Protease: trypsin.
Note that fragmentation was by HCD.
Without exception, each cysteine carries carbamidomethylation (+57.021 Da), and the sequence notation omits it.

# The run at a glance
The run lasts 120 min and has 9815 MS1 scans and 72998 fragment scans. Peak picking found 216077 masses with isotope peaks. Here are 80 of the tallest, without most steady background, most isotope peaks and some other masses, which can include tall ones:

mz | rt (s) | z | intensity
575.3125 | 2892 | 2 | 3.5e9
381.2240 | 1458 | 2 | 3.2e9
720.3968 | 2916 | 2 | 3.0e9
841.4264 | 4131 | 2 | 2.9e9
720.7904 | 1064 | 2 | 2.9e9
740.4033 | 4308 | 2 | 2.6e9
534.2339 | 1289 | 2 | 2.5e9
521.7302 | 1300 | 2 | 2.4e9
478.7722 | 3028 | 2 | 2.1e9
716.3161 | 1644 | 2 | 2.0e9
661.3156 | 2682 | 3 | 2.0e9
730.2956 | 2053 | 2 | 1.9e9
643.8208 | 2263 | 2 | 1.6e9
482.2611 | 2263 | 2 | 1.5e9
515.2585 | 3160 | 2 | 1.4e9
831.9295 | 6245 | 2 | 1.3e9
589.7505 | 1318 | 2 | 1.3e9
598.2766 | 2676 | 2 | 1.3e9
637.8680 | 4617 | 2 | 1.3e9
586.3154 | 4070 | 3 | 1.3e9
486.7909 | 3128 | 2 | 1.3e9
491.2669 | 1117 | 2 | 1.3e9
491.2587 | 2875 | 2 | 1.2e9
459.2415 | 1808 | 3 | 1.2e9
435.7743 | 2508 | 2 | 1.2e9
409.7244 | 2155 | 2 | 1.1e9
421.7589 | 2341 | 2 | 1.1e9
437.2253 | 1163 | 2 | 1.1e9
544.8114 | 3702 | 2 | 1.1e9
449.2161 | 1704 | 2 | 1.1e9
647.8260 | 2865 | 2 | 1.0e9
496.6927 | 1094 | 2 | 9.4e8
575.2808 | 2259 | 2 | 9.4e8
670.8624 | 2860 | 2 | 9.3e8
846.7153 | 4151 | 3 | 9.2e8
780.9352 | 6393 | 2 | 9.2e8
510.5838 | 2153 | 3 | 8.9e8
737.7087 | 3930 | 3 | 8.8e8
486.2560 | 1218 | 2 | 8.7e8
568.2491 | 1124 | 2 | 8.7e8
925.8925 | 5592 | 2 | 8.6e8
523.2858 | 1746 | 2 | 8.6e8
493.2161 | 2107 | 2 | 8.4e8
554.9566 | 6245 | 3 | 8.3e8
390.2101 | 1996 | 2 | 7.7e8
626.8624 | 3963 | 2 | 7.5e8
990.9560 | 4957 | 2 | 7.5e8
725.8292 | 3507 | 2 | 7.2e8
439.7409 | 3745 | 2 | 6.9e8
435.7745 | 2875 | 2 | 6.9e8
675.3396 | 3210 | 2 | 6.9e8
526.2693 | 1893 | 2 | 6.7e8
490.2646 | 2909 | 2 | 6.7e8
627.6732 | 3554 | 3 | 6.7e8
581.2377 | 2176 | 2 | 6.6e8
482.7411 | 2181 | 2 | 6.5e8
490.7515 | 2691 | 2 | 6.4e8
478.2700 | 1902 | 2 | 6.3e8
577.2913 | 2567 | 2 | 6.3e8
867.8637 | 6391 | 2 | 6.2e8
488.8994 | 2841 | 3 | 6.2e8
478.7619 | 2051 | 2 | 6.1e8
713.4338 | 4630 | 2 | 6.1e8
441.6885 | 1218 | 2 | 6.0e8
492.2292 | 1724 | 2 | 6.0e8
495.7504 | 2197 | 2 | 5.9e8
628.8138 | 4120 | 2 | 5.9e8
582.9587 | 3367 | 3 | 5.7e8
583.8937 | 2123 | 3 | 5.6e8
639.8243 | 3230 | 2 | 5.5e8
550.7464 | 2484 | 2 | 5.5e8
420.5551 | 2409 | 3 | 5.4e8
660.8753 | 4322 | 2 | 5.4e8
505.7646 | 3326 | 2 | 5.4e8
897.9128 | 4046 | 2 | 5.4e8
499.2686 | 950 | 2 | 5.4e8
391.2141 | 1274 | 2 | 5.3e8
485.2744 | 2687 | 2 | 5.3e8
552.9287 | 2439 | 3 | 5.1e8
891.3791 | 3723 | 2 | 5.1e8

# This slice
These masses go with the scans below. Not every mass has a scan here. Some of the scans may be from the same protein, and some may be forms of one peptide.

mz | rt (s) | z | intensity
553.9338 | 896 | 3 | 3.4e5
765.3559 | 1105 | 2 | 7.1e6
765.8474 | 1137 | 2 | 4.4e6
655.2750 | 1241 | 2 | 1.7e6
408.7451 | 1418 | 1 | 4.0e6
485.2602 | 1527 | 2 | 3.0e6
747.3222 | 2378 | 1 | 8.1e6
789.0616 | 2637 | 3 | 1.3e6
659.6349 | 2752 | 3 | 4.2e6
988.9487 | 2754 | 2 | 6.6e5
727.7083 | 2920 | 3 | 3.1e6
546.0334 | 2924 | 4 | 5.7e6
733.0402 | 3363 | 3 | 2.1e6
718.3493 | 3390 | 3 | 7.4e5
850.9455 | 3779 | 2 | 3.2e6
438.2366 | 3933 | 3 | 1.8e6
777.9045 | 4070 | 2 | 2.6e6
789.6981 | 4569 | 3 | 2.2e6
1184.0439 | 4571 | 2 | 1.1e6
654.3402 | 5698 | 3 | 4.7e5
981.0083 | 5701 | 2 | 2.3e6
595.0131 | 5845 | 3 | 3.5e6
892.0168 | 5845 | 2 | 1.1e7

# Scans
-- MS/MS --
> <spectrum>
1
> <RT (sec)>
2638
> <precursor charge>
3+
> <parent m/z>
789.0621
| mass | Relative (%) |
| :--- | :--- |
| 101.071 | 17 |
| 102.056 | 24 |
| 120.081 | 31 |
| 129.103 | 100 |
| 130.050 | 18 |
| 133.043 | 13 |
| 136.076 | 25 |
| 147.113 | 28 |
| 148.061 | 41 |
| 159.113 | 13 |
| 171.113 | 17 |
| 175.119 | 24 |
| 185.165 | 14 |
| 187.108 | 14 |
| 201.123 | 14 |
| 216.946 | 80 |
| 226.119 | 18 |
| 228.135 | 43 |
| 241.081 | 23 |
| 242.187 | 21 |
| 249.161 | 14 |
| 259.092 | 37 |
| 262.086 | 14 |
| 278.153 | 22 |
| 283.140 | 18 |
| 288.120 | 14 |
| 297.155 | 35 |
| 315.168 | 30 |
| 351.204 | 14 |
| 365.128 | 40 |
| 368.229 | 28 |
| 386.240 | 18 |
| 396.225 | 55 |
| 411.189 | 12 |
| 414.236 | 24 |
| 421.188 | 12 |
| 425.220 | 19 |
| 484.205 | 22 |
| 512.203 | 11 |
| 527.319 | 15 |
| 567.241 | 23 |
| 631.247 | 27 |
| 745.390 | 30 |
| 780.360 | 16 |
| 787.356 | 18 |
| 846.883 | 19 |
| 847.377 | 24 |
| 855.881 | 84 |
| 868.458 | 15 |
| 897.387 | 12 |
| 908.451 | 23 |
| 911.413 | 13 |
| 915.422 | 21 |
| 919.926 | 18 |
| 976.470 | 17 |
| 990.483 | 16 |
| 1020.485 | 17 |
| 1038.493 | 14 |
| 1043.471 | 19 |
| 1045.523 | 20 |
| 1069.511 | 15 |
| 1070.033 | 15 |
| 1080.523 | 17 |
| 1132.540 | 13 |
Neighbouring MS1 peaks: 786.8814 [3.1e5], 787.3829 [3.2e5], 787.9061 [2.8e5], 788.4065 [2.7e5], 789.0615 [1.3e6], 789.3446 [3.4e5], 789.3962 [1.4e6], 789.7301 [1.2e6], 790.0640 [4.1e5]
Peak assignments:
* 855.881 = y14(2+)
* 396.225 = b5-H2O
* 228.135 = b3
* 148.061 = y1
* 259.092 = y2-H2O
* 297.155 = b4-H2O
* 315.168 = b4
* 368.229 = b8-NH3(2+)
* 631.247 = y5
* 414.236 = b5
* 102.056 = imm(E)
* 847.377 = y14-NH3(2+)
* 484.205 = PQEE internal
* 915.422 = y7
* 1043.471 = y8
* 846.883 = y14-H2O(2+)
* 919.926 = y15(2+)
* 386.240 = a5
* 130.050 = y1-H2O
* 787.356 = y6
* 976.470 = y16(2+)
* 101.071 = imm(Q)
* 1069.511 = y18(2+)
* 527.319 = b6
* 911.413 = y15-NH3(2+)
* 411.189 = PPTD internal
Peptide: GGLSVIKPPTDEQQQRPQEEE
How sure: very high

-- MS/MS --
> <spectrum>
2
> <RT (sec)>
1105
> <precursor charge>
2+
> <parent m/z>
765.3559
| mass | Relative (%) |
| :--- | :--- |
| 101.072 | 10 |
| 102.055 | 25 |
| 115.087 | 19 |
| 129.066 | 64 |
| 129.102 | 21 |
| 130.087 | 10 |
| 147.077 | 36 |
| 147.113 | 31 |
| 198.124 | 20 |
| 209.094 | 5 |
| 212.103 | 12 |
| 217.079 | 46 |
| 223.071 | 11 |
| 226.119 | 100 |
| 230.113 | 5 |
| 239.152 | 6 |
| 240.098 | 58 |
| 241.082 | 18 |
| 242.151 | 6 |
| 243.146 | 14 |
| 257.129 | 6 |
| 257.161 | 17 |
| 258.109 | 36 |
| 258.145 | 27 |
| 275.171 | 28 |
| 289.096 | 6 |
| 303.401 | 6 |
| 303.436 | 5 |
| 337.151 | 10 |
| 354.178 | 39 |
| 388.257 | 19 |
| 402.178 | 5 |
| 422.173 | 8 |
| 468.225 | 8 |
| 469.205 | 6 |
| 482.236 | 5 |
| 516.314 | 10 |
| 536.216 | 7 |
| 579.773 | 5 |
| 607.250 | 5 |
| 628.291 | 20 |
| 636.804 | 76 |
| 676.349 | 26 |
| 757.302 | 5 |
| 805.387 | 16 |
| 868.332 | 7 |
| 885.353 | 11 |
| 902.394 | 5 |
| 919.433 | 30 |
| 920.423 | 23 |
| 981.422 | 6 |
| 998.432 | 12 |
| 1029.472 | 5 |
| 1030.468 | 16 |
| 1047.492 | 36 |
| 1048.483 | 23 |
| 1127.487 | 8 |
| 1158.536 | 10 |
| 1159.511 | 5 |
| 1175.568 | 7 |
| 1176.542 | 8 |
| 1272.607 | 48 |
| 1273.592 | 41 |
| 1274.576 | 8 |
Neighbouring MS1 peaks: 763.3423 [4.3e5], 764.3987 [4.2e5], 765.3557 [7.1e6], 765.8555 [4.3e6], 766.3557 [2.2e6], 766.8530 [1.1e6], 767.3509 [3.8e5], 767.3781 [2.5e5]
Peak assignments:
* 226.119 = QP internal
* 636.804 = y10(2+)
* 240.098 = b2-H2O
* 1272.607 = y10
* 354.178 = QPQ internal
* 1047.492 = y8
* 258.109 = b2
* 147.113 = y1
* 919.433 = y7
* 275.171 = y2
* 258.145 = y2-NH3
* 676.349 = y5
* 102.055 = a1
* 129.102 = y1-H2O
* 198.124 = QP-CO internal
* 628.291 = y10-NH3(2+)
* 388.257 = y3
* 241.082 = b2-NH3
* 257.161 = y2-H2O
* 805.387 = y6
* 1030.468 = y8-NH3
* 1158.536 = y9-NH3
* 101.072 = imm(Q)
* 516.314 = y4
* 337.151 = b3-H2O
* 130.087 = y1-NH3
* 468.225 = PQQN internal
* 242.151 = QI internal
* 289.096 = CQ internal
* 482.236 = QPQQ internal
* 579.773 = y9-NH3(2+)
* 230.113 = a2
* 402.178 = CQI internal
* 902.394 = y7-NH3
* 1029.472 = y8-H2O
Peptide: EQPQQNECQIQK
How sure: very high

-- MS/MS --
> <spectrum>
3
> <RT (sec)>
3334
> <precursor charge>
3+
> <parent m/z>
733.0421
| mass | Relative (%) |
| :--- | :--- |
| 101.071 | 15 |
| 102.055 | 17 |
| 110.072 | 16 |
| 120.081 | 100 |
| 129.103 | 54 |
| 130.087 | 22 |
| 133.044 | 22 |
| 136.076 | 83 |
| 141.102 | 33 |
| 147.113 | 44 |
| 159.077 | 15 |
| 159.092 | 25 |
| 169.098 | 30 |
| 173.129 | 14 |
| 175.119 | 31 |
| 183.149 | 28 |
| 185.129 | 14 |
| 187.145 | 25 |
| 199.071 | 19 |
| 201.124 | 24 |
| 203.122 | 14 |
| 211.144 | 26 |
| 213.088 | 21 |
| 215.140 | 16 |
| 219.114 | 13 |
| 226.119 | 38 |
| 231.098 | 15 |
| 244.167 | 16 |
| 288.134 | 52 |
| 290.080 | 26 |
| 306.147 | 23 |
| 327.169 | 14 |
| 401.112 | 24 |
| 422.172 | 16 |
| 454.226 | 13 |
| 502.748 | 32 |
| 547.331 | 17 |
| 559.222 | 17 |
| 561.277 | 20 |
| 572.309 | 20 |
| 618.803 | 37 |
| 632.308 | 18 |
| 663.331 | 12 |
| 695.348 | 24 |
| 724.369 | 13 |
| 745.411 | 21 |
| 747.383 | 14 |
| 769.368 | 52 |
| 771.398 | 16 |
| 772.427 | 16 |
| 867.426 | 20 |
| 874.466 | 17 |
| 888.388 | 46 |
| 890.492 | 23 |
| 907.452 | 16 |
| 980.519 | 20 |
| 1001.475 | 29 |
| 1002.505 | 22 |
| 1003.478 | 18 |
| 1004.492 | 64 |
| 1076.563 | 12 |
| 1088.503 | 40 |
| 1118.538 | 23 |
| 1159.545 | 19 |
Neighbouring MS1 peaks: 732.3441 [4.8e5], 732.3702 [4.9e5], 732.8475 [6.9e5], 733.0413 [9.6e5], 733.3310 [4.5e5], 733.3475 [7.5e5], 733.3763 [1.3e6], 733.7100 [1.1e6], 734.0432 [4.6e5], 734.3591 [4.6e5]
Peak assignments:
* 136.076 = imm(Y)
* 1004.492 = y8
* 129.103 = y1-H2O
* 147.113 = y1
* 226.119 = PAG internal
* 502.748 = y8(2+)
* 183.149 = a2
* 211.144 = b2
* 695.348 = y18(3+)
* 1118.538 = y9
* 130.087 = y1-NH3
* 867.426 = b8
* 980.519 = b9
* 110.072 = imm(H)
* 907.452 = y7
* 101.071 = imm(Q)
* 327.169 = PAGT internal
* 747.383 = y12(2+)
* 454.226 = y7(2+)
Peptide: IPAGTTYYLVNPHDH[+15.9949]QNLK
How sure: very low
Close rivals: IPAGTTYYLVNPH[+15.9949]DHQNLK (very low)

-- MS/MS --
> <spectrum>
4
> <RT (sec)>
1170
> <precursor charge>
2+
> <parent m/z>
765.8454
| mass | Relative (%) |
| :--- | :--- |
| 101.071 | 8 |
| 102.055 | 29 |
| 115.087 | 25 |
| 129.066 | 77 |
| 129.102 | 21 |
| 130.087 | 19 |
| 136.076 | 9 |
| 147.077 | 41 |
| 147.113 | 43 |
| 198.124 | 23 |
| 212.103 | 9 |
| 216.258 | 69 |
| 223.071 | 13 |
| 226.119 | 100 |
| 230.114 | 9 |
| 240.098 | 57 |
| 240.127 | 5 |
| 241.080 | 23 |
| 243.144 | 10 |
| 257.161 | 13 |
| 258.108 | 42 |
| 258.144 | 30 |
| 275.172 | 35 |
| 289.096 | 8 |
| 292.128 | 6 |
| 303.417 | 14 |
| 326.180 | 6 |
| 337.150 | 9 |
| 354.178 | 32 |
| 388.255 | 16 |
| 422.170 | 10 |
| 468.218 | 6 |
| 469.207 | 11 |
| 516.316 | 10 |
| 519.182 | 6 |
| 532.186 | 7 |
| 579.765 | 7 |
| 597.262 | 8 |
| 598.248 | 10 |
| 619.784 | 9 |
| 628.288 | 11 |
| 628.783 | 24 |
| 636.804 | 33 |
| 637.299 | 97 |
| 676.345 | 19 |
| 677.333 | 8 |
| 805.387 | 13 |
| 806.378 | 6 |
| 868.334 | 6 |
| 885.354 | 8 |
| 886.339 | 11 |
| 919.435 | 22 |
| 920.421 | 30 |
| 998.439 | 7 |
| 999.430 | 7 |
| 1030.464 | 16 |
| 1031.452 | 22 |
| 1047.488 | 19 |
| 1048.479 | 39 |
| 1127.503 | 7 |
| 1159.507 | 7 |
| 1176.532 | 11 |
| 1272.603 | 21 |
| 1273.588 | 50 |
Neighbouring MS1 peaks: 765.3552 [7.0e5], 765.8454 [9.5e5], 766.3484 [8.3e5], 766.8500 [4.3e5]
Relative to scan 2, this peptide measures about 0.98 Da heavier. The peaks in common include scan 2's b2, y1, y2, y3, y4, y5 and y6. Moved by the same mass, divided by the ion's charge: scan 2's y7 to 920.421, y8 to 1048.479, y10 to 1273.588, y10(2+) to 637.299.
Peak assignments:
* 226.119 = QP internal
* 637.299 = y10(2+)
* 240.098 = b2-H2O
* 1273.588 = y10
* 147.113 = y1
* 258.108 = b2
* 1048.479 = y8
* 275.172 = y2
* 354.178 = QPQ internal
* 920.421 = y7
* 258.144 = y2-NH3
* 102.055 = a1
* 628.783 = y10-NH3(2+)
* 241.080 = b2-NH3
* 198.124 = QP-CO internal
* 1031.452 = y8-NH3
* 129.102 = y1-H2O
* 130.087 = y1-NH3
* 676.345 = y5
* 1030.464 = y8-H2O
* 388.255 = y3
* 257.161 = y2-H2O
* 805.387 = y6
* 628.288 = y10-H2O(2+)
* 469.207 = PQQN[+0.9840] internal
* 1176.532 = y9
* 516.316 = y4
* 598.248 = PQQN[+0.9840]E internal
* 337.150 = b3-H2O
* 230.114 = a2
* 101.071 = imm(Q)
* 289.096 = CQ internal
* 579.765 = y9-H2O(2+)
* 1159.507 = y9-NH3
Peptide: EQPQQN[+0.9840]ECQIQK
How sure: high
Close rivals: EQPQQ[+0.9840]NECQIQK (very low)

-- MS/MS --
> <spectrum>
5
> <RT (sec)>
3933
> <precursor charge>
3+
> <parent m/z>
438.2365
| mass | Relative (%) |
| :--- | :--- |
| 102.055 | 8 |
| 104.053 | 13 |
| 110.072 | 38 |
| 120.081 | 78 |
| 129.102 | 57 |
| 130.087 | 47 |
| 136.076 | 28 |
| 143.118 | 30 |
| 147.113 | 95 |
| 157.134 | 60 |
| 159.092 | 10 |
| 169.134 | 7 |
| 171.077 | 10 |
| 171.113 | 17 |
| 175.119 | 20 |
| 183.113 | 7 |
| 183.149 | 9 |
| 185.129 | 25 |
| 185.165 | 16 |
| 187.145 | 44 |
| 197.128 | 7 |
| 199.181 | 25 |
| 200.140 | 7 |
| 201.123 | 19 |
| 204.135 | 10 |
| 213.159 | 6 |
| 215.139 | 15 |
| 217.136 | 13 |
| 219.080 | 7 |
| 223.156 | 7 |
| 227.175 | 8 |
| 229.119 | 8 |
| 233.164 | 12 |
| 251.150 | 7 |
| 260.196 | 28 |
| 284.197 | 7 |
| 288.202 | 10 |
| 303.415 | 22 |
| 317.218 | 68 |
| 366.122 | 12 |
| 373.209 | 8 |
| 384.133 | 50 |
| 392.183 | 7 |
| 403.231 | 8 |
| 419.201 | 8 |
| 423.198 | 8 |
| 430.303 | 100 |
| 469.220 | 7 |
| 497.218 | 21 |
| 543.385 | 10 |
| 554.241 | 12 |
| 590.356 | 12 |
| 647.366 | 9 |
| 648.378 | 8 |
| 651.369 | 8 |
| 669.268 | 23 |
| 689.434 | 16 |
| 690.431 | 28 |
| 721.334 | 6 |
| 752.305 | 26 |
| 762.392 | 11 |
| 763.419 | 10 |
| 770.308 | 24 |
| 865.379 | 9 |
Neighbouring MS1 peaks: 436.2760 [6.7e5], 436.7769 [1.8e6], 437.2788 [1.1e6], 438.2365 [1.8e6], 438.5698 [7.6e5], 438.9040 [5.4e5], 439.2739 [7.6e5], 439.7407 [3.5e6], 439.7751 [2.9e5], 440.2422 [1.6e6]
Peak assignments: no assignments
Peptide: none found

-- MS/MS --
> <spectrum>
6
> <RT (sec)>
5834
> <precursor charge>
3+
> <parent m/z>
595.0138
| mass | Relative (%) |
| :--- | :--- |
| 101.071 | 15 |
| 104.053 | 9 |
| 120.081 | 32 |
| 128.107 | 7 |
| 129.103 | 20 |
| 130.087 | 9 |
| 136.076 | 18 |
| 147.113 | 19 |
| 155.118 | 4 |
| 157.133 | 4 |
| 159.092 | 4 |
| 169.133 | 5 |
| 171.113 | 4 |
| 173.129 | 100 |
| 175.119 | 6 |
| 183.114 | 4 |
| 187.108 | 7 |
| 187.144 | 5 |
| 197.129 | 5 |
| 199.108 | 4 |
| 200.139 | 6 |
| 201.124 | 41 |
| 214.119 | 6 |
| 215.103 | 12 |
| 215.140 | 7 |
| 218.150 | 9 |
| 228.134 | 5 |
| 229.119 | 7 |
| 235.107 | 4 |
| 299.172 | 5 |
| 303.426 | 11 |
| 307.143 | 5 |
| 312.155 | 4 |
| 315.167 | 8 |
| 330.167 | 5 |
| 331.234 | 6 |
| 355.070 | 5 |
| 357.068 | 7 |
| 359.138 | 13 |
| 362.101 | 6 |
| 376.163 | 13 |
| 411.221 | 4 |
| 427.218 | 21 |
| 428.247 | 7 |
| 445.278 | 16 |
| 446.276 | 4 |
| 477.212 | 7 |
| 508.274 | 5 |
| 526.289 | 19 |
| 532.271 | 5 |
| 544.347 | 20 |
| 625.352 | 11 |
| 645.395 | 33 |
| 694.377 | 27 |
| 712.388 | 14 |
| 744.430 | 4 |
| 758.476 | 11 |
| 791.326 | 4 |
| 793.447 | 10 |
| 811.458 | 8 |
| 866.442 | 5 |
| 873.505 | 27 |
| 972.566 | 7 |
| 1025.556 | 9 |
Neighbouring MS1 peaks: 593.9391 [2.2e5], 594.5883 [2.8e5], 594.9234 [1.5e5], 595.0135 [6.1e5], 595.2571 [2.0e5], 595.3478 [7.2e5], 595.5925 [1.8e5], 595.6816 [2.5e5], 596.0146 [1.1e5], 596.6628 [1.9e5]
Peak assignments:
* 201.124 = y2-NH3
* 645.395 = y6
* 873.505 = y8
* 694.377 = b7-H2O
* 427.218 = PTLD internal
* 544.347 = y5
* 129.103 = y1-H2O
* 147.113 = y1
* 526.289 = b5
* 445.278 = y4
* 712.388 = b7
* 215.103 = DV internal
* 625.352 = b6
* 758.476 = y7
* 793.447 = b8-H2O
* 130.087 = y1-NH3
* 1025.556 = b10
* 218.150 = y2
* 811.458 = b8
* 315.167 = TVN internal
* 215.140 = TL internal
* 972.566 = y9
* 229.119 = LD internal
* 187.108 = VS internal
* 428.247 = y4-NH3
* 214.119 = VN internal
* 331.234 = y3
* 200.139 = y2-H2O
* 187.144 = TL-CO internal
* 197.129 = b2
* 508.274 = b5-H2O
* 169.133 = a2
* 299.172 = NLA internal
* 228.134 = NL internal
* 330.167 = TLD internal
* 171.113 = PT-CO internal
* 312.155 = TLD-H2O internal
* 199.108 = PT internal
Peptide: VPTLDVSVVDLTVNLAK
How sure: very high

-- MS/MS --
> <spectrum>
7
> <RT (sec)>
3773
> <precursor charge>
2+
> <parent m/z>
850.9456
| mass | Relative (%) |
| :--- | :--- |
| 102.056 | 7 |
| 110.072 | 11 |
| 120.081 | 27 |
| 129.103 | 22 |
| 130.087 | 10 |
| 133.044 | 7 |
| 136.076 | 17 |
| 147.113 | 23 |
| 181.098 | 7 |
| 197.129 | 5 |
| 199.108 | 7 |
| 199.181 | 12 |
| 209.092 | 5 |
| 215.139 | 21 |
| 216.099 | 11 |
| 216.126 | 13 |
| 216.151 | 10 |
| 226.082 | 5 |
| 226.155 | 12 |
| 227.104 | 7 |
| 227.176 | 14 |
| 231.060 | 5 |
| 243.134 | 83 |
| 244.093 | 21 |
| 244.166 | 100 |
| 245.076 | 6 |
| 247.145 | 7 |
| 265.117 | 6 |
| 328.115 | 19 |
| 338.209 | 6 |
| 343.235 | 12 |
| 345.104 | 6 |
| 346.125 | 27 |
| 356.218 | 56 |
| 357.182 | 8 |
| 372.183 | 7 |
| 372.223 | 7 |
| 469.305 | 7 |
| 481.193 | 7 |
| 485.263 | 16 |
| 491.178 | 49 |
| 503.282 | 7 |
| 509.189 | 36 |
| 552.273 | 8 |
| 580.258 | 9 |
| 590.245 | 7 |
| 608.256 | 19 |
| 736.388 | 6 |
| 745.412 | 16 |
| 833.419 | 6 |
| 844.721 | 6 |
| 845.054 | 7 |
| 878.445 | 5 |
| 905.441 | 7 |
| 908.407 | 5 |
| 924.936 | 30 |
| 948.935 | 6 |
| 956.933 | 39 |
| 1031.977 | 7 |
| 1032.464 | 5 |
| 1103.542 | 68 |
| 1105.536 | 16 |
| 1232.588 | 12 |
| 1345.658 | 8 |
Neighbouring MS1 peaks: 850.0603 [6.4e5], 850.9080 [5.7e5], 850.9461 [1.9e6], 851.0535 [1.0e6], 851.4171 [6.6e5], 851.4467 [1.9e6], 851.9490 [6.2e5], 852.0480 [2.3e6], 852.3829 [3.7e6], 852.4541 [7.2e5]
Peak assignments:
* 243.134 = b2
* 1103.542 = y10
* 356.218 = b3
* 147.113 = y1
* 129.103 = y1-H2O
* 215.139 = a2
* 485.263 = ELLE internal
* 745.412 = y7
* 1232.588 = y11
* 130.087 = y1-NH3
* 1345.658 = y12
* 552.273 = y10(2+)
* 102.056 = imm(E)
* 905.441 = y8
* 469.305 = b4
* 133.044 = imm(C(cam))
* 338.209 = b3-H2O
Peptide: IELLEPTCPESTIAK
How sure: very high

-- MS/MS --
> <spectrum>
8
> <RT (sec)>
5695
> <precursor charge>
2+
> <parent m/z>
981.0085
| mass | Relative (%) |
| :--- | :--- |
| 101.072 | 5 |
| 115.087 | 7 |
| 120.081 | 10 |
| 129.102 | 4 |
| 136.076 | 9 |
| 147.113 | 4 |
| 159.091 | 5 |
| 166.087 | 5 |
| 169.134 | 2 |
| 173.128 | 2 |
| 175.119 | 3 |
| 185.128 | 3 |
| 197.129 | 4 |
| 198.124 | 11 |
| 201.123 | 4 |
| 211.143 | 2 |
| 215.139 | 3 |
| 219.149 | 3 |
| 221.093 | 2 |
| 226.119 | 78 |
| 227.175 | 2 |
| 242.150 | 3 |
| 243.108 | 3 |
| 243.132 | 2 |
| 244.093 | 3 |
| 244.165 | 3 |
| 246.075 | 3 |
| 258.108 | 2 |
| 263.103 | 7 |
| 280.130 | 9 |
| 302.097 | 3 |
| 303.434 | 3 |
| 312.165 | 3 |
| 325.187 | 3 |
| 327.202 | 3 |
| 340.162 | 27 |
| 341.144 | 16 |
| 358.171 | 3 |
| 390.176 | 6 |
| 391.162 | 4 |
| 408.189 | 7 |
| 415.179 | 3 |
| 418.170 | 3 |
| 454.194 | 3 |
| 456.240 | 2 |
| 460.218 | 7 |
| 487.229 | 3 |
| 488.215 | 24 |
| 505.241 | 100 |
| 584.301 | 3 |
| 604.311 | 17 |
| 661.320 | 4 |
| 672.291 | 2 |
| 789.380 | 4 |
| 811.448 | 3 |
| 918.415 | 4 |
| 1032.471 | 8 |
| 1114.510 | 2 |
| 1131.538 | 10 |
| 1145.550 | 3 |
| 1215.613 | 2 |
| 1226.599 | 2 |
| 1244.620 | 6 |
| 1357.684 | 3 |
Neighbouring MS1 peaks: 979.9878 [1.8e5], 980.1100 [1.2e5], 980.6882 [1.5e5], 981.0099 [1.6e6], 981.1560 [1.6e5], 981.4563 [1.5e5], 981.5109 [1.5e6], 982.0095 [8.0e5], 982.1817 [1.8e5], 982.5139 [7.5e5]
Peak assignments:
* 505.241 = y4
* 226.119 = PQ internal
* 340.162 = PQN internal
* 488.215 = y4-NH3
* 604.311 = y5
* 198.124 = PQ-CO internal
* 120.081 = imm(F)
* 1131.538 = b11
* 280.130 = y2
* 1032.471 = b10
* 263.103 = y2-NH3
* 408.189 = y3
* 1244.620 = b12
* 390.176 = y3-H2O
* 166.087 = y1
* 101.072 = imm(Q)
* 661.320 = b6
* 789.380 = b7
* 197.129 = VP internal
* 918.415 = b8
* 391.162 = y3-NH3
* 243.108 = QN internal
* 242.150 = LQ internal
* 487.229 = y4-H2O
* 244.093 = EGG internal
* 215.139 = EL-CO internal
* 325.187 = VPQ internal
* 302.097 = DGE internal
* 219.149 = a2
* 327.202 = GGVL internal
* 1114.510 = b11-NH3
* 1226.599 = b12-H2O
* 243.132 = EL internal
* 258.108 = QE internal
* 227.175 = LI internal
* 169.134 = VP-CO internal
Peptide: VFDGELQEGGVLIVPQNF
How sure: very high

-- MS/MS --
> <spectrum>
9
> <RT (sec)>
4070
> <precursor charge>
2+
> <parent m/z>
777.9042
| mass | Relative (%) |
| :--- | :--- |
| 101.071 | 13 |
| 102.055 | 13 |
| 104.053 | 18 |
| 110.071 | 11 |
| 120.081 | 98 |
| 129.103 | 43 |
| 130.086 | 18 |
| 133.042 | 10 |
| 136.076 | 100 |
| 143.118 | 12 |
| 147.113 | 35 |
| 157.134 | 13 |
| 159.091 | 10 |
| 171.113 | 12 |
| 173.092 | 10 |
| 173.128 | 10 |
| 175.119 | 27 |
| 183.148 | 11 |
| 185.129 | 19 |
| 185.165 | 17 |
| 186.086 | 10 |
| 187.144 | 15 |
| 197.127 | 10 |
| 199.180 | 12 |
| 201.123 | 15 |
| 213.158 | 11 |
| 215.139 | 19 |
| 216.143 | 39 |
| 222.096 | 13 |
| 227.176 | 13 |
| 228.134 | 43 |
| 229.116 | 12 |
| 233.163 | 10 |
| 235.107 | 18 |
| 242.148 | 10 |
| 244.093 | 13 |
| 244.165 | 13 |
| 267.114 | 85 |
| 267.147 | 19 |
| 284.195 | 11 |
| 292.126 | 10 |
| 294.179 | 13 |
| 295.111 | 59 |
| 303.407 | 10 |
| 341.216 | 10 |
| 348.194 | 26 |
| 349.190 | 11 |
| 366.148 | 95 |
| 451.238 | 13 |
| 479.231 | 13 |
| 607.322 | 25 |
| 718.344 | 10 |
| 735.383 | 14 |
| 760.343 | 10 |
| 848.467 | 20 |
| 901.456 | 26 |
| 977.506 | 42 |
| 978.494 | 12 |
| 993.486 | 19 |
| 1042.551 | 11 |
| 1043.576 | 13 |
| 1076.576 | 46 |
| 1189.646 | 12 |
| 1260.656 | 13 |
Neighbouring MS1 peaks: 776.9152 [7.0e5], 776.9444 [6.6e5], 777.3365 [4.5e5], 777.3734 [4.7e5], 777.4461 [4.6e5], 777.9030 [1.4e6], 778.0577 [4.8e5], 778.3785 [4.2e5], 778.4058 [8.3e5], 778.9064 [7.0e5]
Peak assignments: no assignments
Peptide: no peptide assigned

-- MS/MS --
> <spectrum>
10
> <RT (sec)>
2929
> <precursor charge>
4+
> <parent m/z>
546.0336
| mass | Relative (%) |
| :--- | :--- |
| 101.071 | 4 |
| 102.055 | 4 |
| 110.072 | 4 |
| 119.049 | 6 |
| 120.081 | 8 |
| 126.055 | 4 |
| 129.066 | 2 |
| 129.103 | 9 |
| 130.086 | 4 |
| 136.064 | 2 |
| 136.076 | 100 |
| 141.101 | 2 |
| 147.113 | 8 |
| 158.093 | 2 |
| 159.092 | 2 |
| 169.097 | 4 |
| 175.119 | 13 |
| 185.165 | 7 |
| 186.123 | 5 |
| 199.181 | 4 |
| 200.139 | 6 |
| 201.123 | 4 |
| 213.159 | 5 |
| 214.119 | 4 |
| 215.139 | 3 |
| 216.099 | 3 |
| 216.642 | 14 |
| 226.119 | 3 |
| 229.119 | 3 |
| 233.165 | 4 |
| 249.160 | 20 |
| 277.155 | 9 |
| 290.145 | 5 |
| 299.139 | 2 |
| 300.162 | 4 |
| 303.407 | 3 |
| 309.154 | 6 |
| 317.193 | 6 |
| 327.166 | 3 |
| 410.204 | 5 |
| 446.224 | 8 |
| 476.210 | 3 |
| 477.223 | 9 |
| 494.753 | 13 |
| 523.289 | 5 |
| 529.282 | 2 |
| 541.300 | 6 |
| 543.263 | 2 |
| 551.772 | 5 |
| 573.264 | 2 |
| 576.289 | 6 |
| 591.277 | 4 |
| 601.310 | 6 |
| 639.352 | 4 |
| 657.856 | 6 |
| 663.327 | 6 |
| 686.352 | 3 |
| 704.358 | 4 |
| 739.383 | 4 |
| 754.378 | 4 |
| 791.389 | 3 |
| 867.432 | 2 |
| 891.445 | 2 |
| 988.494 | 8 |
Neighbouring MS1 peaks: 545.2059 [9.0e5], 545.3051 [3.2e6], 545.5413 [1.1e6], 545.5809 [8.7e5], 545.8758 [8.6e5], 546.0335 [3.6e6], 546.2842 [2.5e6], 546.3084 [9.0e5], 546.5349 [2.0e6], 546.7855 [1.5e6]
Peak assignments:
* 136.076 = imm(Y)
* 249.160 = YL-CO internal
* 494.753 = y8(2+)
* 277.155 = YL internal
* 129.103 = y1-H2O
* 988.494 = y8
* 147.113 = y1
* 446.224 = y7(2+)
* 185.165 = LV-CO internal
* 657.856 = y11(2+)
* 601.310 = y10(2+)
* 541.300 = b6
* 523.289 = b6-H2O
* 213.159 = LV internal
* 186.123 = VN-CO internal
* 551.772 = y9(2+)
* 169.097 = PA internal
* 704.358 = b7
* 754.378 = y6
* 110.072 = imm(H)
* 214.119 = VN internal
* 739.383 = y12(2+)
* 130.086 = y1-NH3
* 591.277 = PAGTTY internal
* 101.071 = imm(Q)
* 639.352 = y5
* 686.352 = b7-H2O
* 226.119 = PAG internal
* 327.166 = PAGT internal
* 543.263 = y9-NH3(2+)
* 867.432 = b8
* 891.445 = y7
* 141.101 = PA-CO internal
* 129.066 = AG internal
Peptide: IPAGTTYYLVNPHDHQNLK
How sure: very high

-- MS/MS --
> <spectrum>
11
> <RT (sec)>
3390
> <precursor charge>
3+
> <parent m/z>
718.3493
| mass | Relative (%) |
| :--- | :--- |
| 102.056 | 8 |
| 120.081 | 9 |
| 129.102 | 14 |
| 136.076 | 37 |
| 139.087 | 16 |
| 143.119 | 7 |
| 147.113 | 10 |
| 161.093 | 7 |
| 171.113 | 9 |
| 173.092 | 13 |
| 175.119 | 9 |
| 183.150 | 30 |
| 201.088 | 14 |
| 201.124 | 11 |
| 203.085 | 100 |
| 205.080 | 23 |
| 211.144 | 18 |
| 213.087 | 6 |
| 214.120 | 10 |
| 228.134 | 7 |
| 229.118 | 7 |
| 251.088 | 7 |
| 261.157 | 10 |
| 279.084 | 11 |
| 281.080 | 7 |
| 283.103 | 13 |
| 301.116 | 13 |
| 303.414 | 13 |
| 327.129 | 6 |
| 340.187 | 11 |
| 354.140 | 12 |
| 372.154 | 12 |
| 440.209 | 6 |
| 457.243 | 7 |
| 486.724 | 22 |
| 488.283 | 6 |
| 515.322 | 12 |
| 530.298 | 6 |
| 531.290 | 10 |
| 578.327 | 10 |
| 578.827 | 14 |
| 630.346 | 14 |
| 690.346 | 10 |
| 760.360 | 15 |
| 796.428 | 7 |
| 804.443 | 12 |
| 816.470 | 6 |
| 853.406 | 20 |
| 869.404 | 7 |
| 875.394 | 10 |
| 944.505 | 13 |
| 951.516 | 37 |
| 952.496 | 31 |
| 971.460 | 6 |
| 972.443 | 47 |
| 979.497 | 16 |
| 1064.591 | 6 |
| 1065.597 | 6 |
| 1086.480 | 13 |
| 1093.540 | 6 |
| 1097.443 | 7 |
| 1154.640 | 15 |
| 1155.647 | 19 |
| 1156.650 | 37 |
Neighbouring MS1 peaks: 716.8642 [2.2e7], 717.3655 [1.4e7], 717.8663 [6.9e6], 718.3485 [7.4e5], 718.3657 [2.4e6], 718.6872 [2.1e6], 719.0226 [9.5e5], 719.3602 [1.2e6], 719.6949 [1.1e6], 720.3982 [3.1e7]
Peak assignments:
* 972.443 = y8
* 136.076 = imm(Y)
* 486.724 = y8(2+)
* 760.360 = y6
* 1086.480 = y9
* 531.290 = y4
* 875.394 = y7
* 175.119 = y1
* 102.056 = imm(E)
* 869.404 = b8
Peptide: VPSGTTYYVVNPDNN[+0.9840]ENLR
How sure: low
Close rivals: VPSGTTYYVVNPDN[+0.9840]NENLR (very low)

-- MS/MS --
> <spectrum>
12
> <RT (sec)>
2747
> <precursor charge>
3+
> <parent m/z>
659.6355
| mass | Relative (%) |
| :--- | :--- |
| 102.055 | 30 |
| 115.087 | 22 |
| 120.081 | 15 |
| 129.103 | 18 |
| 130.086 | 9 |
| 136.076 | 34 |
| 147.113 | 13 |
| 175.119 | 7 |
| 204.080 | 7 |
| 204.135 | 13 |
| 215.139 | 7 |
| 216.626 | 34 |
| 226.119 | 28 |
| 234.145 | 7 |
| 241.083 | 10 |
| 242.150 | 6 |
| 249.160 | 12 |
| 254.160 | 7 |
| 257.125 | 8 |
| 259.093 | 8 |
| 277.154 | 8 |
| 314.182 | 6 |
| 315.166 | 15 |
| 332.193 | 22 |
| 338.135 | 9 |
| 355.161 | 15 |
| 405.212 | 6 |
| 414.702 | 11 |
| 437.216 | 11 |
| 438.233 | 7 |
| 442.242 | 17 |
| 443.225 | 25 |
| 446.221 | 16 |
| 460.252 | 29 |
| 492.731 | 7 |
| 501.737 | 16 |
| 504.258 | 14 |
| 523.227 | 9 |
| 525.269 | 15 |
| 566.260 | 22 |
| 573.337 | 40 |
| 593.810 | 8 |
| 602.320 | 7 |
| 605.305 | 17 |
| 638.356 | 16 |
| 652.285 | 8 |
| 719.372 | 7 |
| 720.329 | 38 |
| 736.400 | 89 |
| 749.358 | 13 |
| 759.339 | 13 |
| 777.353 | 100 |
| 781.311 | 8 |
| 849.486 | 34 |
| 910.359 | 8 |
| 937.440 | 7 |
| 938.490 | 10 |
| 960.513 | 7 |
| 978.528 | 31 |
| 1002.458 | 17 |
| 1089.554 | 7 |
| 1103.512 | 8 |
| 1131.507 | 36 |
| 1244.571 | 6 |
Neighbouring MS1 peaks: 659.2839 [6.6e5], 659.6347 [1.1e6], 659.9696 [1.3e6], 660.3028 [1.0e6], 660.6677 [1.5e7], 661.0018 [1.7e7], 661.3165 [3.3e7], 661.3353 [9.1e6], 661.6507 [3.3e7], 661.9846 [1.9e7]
Peak assignments:
* 102.055 = imm(E)
* 129.103 = y1-H2O
* 638.356 = y6
* 525.269 = y5
* 120.081 = imm(F)
* 147.113 = y1
* 938.490 = y10
* 130.086 = y1-NH3
* 523.227 = b4
* 781.311 = b6
* 910.359 = b7
* 234.145 = y2
* 438.233 = y4
Peptide: HQQEEEEEGGSVLSGFSK
How sure: high

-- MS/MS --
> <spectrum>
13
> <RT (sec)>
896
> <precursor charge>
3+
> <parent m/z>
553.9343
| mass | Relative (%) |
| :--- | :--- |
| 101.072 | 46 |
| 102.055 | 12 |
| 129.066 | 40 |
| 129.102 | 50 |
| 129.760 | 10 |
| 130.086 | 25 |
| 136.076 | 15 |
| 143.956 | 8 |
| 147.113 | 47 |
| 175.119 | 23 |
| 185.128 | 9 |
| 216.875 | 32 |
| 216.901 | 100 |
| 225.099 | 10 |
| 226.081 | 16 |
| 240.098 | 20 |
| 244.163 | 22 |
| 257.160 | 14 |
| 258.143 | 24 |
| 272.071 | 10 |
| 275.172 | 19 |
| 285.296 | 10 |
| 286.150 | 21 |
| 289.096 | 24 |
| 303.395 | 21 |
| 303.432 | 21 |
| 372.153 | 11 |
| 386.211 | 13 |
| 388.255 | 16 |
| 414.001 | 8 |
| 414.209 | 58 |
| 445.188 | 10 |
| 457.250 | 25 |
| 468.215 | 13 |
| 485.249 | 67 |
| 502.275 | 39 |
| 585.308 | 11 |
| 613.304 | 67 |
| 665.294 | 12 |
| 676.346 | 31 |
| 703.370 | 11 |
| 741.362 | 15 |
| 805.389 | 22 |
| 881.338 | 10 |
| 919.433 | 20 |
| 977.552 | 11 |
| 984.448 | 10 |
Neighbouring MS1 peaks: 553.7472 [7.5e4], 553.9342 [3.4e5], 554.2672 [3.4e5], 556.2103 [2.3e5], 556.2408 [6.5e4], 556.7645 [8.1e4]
Peak assignments:
* 485.249 = b4
* 613.304 = b5
* 414.209 = b3
* 129.102 = y1-H2O
* 147.113 = y1
* 101.072 = imm(Q)
* 676.346 = y5
* 130.086 = y1-NH3
* 457.250 = a4
* 258.143 = y2-NH3
* 289.096 = CQ internal
* 805.389 = y6
* 286.150 = b2
* 919.433 = y7
* 275.172 = y2
* 388.255 = y3
* 741.362 = b6
* 257.160 = y2-H2O
* 468.215 = b4-NH3
* 386.211 = a3
* 102.055 = imm(E)
* 372.153 = QNE internal
* 585.308 = a5
* 984.448 = b8
Peptide: REQAQQNECQIQK
How sure: very high

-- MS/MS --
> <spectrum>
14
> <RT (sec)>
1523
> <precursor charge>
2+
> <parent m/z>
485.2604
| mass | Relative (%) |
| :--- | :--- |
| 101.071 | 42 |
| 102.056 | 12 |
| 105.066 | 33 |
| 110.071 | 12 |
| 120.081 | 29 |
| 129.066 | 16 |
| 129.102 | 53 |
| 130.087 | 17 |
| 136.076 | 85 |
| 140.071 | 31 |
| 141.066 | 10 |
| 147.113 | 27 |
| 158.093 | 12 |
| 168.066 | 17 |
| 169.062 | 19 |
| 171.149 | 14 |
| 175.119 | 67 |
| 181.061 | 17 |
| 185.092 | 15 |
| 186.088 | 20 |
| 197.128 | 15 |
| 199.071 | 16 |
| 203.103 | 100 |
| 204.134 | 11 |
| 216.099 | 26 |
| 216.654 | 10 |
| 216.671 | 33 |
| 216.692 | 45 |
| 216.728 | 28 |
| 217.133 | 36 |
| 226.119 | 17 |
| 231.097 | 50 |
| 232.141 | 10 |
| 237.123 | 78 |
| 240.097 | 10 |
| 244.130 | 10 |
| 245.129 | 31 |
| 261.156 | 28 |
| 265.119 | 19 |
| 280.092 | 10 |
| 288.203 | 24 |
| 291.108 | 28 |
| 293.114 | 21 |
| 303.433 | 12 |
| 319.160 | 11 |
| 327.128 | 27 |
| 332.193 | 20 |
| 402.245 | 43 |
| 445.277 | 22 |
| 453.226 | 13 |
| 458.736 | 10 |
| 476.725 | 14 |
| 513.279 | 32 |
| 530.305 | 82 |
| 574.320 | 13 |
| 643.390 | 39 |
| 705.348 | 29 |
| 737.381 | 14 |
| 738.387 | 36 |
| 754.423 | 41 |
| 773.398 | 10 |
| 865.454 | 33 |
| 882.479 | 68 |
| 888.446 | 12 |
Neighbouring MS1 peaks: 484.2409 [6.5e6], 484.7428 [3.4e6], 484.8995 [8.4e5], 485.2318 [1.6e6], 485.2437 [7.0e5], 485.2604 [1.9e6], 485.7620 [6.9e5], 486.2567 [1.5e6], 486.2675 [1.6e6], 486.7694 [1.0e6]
Peak assignments:
* 530.305 = y4
* 882.479 = y7
* 175.119 = y1
* 402.245 = y3
* 101.071 = imm(Q)
* 754.423 = y6
* 643.390 = y5
* 865.454 = y7-NH3
* 513.279 = y4-NH3
* 327.128 = b3
* 216.099 = b2
* 288.203 = y2
* 199.071 = b2-NH3
* 158.093 = y1-NH3
Peptide: SQQ[-17.0265]LQNLR
How sure: moderate

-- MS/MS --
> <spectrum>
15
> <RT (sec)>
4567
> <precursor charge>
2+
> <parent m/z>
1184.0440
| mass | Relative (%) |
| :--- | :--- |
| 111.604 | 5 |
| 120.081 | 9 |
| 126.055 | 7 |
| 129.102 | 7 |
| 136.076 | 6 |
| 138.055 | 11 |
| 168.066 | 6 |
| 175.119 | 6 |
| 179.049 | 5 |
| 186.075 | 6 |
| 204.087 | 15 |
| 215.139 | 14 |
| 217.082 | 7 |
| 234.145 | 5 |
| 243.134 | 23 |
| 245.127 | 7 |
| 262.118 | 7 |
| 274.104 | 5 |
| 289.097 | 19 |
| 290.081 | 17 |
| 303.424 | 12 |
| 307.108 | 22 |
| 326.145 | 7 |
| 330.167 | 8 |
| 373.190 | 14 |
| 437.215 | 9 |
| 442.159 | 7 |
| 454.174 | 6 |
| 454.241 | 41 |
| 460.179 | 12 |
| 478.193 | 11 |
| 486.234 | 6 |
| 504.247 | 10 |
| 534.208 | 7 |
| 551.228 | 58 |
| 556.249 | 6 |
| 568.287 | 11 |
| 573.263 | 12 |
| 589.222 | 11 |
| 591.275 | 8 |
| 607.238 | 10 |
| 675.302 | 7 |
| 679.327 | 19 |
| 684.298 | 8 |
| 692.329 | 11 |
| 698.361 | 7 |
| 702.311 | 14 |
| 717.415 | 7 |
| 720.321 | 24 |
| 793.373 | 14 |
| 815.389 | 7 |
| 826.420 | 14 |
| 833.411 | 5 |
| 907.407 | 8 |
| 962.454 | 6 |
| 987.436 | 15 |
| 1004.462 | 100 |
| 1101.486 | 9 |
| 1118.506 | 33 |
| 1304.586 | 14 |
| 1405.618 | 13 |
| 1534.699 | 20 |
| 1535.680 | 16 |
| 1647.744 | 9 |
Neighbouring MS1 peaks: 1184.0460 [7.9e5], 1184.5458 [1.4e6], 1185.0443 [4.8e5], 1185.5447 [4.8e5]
Peak assignments:
* 1004.462 = y8
* 551.228 = y4
* 454.241 = PNNK internal
* 1118.506 = y9
* 720.321 = b7
* 243.134 = b2
* 307.108 = y2
* 1534.699 = y12
* 679.327 = y5
* 289.097 = y2-H2O
* 290.081 = y2-NH3
* 987.436 = y8-NH3
* 702.311 = b7-H2O
* 1304.586 = y10
* 215.139 = a2
* 793.373 = y6
* 373.190 = PFQ internal
* 1405.618 = y11
* 573.263 = b6
* 692.329 = a7
* 1101.486 = y9-NH3
* 120.081 = imm(F)
* 1647.744 = y13
* 907.407 = y7
* 330.167 = b3
* 245.127 = PF internal
* 698.361 = PNNKPF internal
* 326.145 = NPN internal
* 534.208 = y4-NH3
* 262.118 = GGF internal
* 815.389 = b8-H2O
* 217.082 = ES internal
* 962.454 = b9
* 454.174 = y3
* 274.104 = SEG internal
* 833.411 = b8
* 179.049 = y1
Peptide: IESEGGFIETWNPNNKPFQC
How sure: very high

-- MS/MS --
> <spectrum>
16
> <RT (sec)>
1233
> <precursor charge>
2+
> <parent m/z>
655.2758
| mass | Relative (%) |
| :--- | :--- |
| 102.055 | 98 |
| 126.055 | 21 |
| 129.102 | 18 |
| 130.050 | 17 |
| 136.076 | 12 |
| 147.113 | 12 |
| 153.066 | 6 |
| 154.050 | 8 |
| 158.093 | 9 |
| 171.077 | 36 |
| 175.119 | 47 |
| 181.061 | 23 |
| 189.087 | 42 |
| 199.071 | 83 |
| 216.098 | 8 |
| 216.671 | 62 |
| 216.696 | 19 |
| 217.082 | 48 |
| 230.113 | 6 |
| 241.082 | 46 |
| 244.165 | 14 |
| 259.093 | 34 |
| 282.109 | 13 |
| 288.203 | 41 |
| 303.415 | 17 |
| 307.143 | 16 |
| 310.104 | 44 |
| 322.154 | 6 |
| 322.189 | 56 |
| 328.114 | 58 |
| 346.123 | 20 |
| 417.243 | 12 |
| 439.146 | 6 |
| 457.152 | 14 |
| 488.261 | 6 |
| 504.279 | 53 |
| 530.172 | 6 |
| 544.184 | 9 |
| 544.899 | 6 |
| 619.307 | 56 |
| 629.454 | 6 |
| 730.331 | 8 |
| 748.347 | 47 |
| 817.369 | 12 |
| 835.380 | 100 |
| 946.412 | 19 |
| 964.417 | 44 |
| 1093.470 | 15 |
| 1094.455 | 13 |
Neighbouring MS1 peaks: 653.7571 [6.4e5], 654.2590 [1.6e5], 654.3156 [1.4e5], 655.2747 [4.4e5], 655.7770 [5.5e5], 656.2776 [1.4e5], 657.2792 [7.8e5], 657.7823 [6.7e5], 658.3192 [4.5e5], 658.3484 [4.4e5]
Peak assignments:
* 835.380 = y7
* 102.055 = a1
* 199.071 = b2-H2O
* 328.114 = b3-H2O
* 619.307 = y5
* 504.279 = y4
* 217.082 = b2
* 748.347 = y6
* 175.119 = y1
* 241.082 = EE-H2O internal
* 964.417 = y8
* 189.087 = a2
* 288.203 = y2
* 259.093 = EE internal
* 346.123 = b3
* 946.412 = y8-H2O
* 1093.470 = y9
* 457.152 = b4-H2O
* 417.243 = y3
* 817.369 = y7-H2O
* 158.093 = y1-NH3
* 544.184 = b5-H2O
* 730.331 = y6-H2O
Peptide: ESEESEDSELR
How sure: very high

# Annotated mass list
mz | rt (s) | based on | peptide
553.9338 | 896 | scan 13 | REQAQQNECQIQK
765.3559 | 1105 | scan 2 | EQPQQNECQIQK
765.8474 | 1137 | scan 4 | EQPQQN[+0.9840]ECQIQK (site uncertain)
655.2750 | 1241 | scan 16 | ESEESEDSELR
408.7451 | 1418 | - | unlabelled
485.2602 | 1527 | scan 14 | SQQ[-17.0265]LQNLR (uncertain)
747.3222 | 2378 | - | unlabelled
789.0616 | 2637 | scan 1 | GGLSVIKPPTDEQQQRPQEEE
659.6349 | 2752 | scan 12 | HQQEEEEEGGSVLSGFSK
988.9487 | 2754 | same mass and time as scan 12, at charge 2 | HQQEEEEEGGSVLSGFSK
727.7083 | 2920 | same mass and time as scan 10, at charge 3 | IPAGTTYYLVNPHDHQNLK
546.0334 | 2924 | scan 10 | IPAGTTYYLVNPHDHQNLK
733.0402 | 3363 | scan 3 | IPAGTTYYLVNPHDH[+15.9949]QNLK (only a guess)
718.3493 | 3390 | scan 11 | VPSGTTYYVVNPDNN[+0.9840]ENLR (site uncertain)
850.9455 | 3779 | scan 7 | IELLEPTCPESTIAK
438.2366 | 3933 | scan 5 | unlabelled
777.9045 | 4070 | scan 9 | unlabelled
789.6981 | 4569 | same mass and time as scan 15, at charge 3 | IESEGGFIETWNPNNKPFQC
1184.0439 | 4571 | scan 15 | IESEGGFIETWNPNNKPFQC
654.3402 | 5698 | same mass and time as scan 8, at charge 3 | VFDGELQEGGVLIVPQNF
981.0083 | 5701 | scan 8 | VFDGELQEGGVLIVPQNF
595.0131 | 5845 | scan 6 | VPTLDVSVVDLTVNLAK
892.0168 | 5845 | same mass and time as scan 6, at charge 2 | VPTLDVSVVDLTVNLAK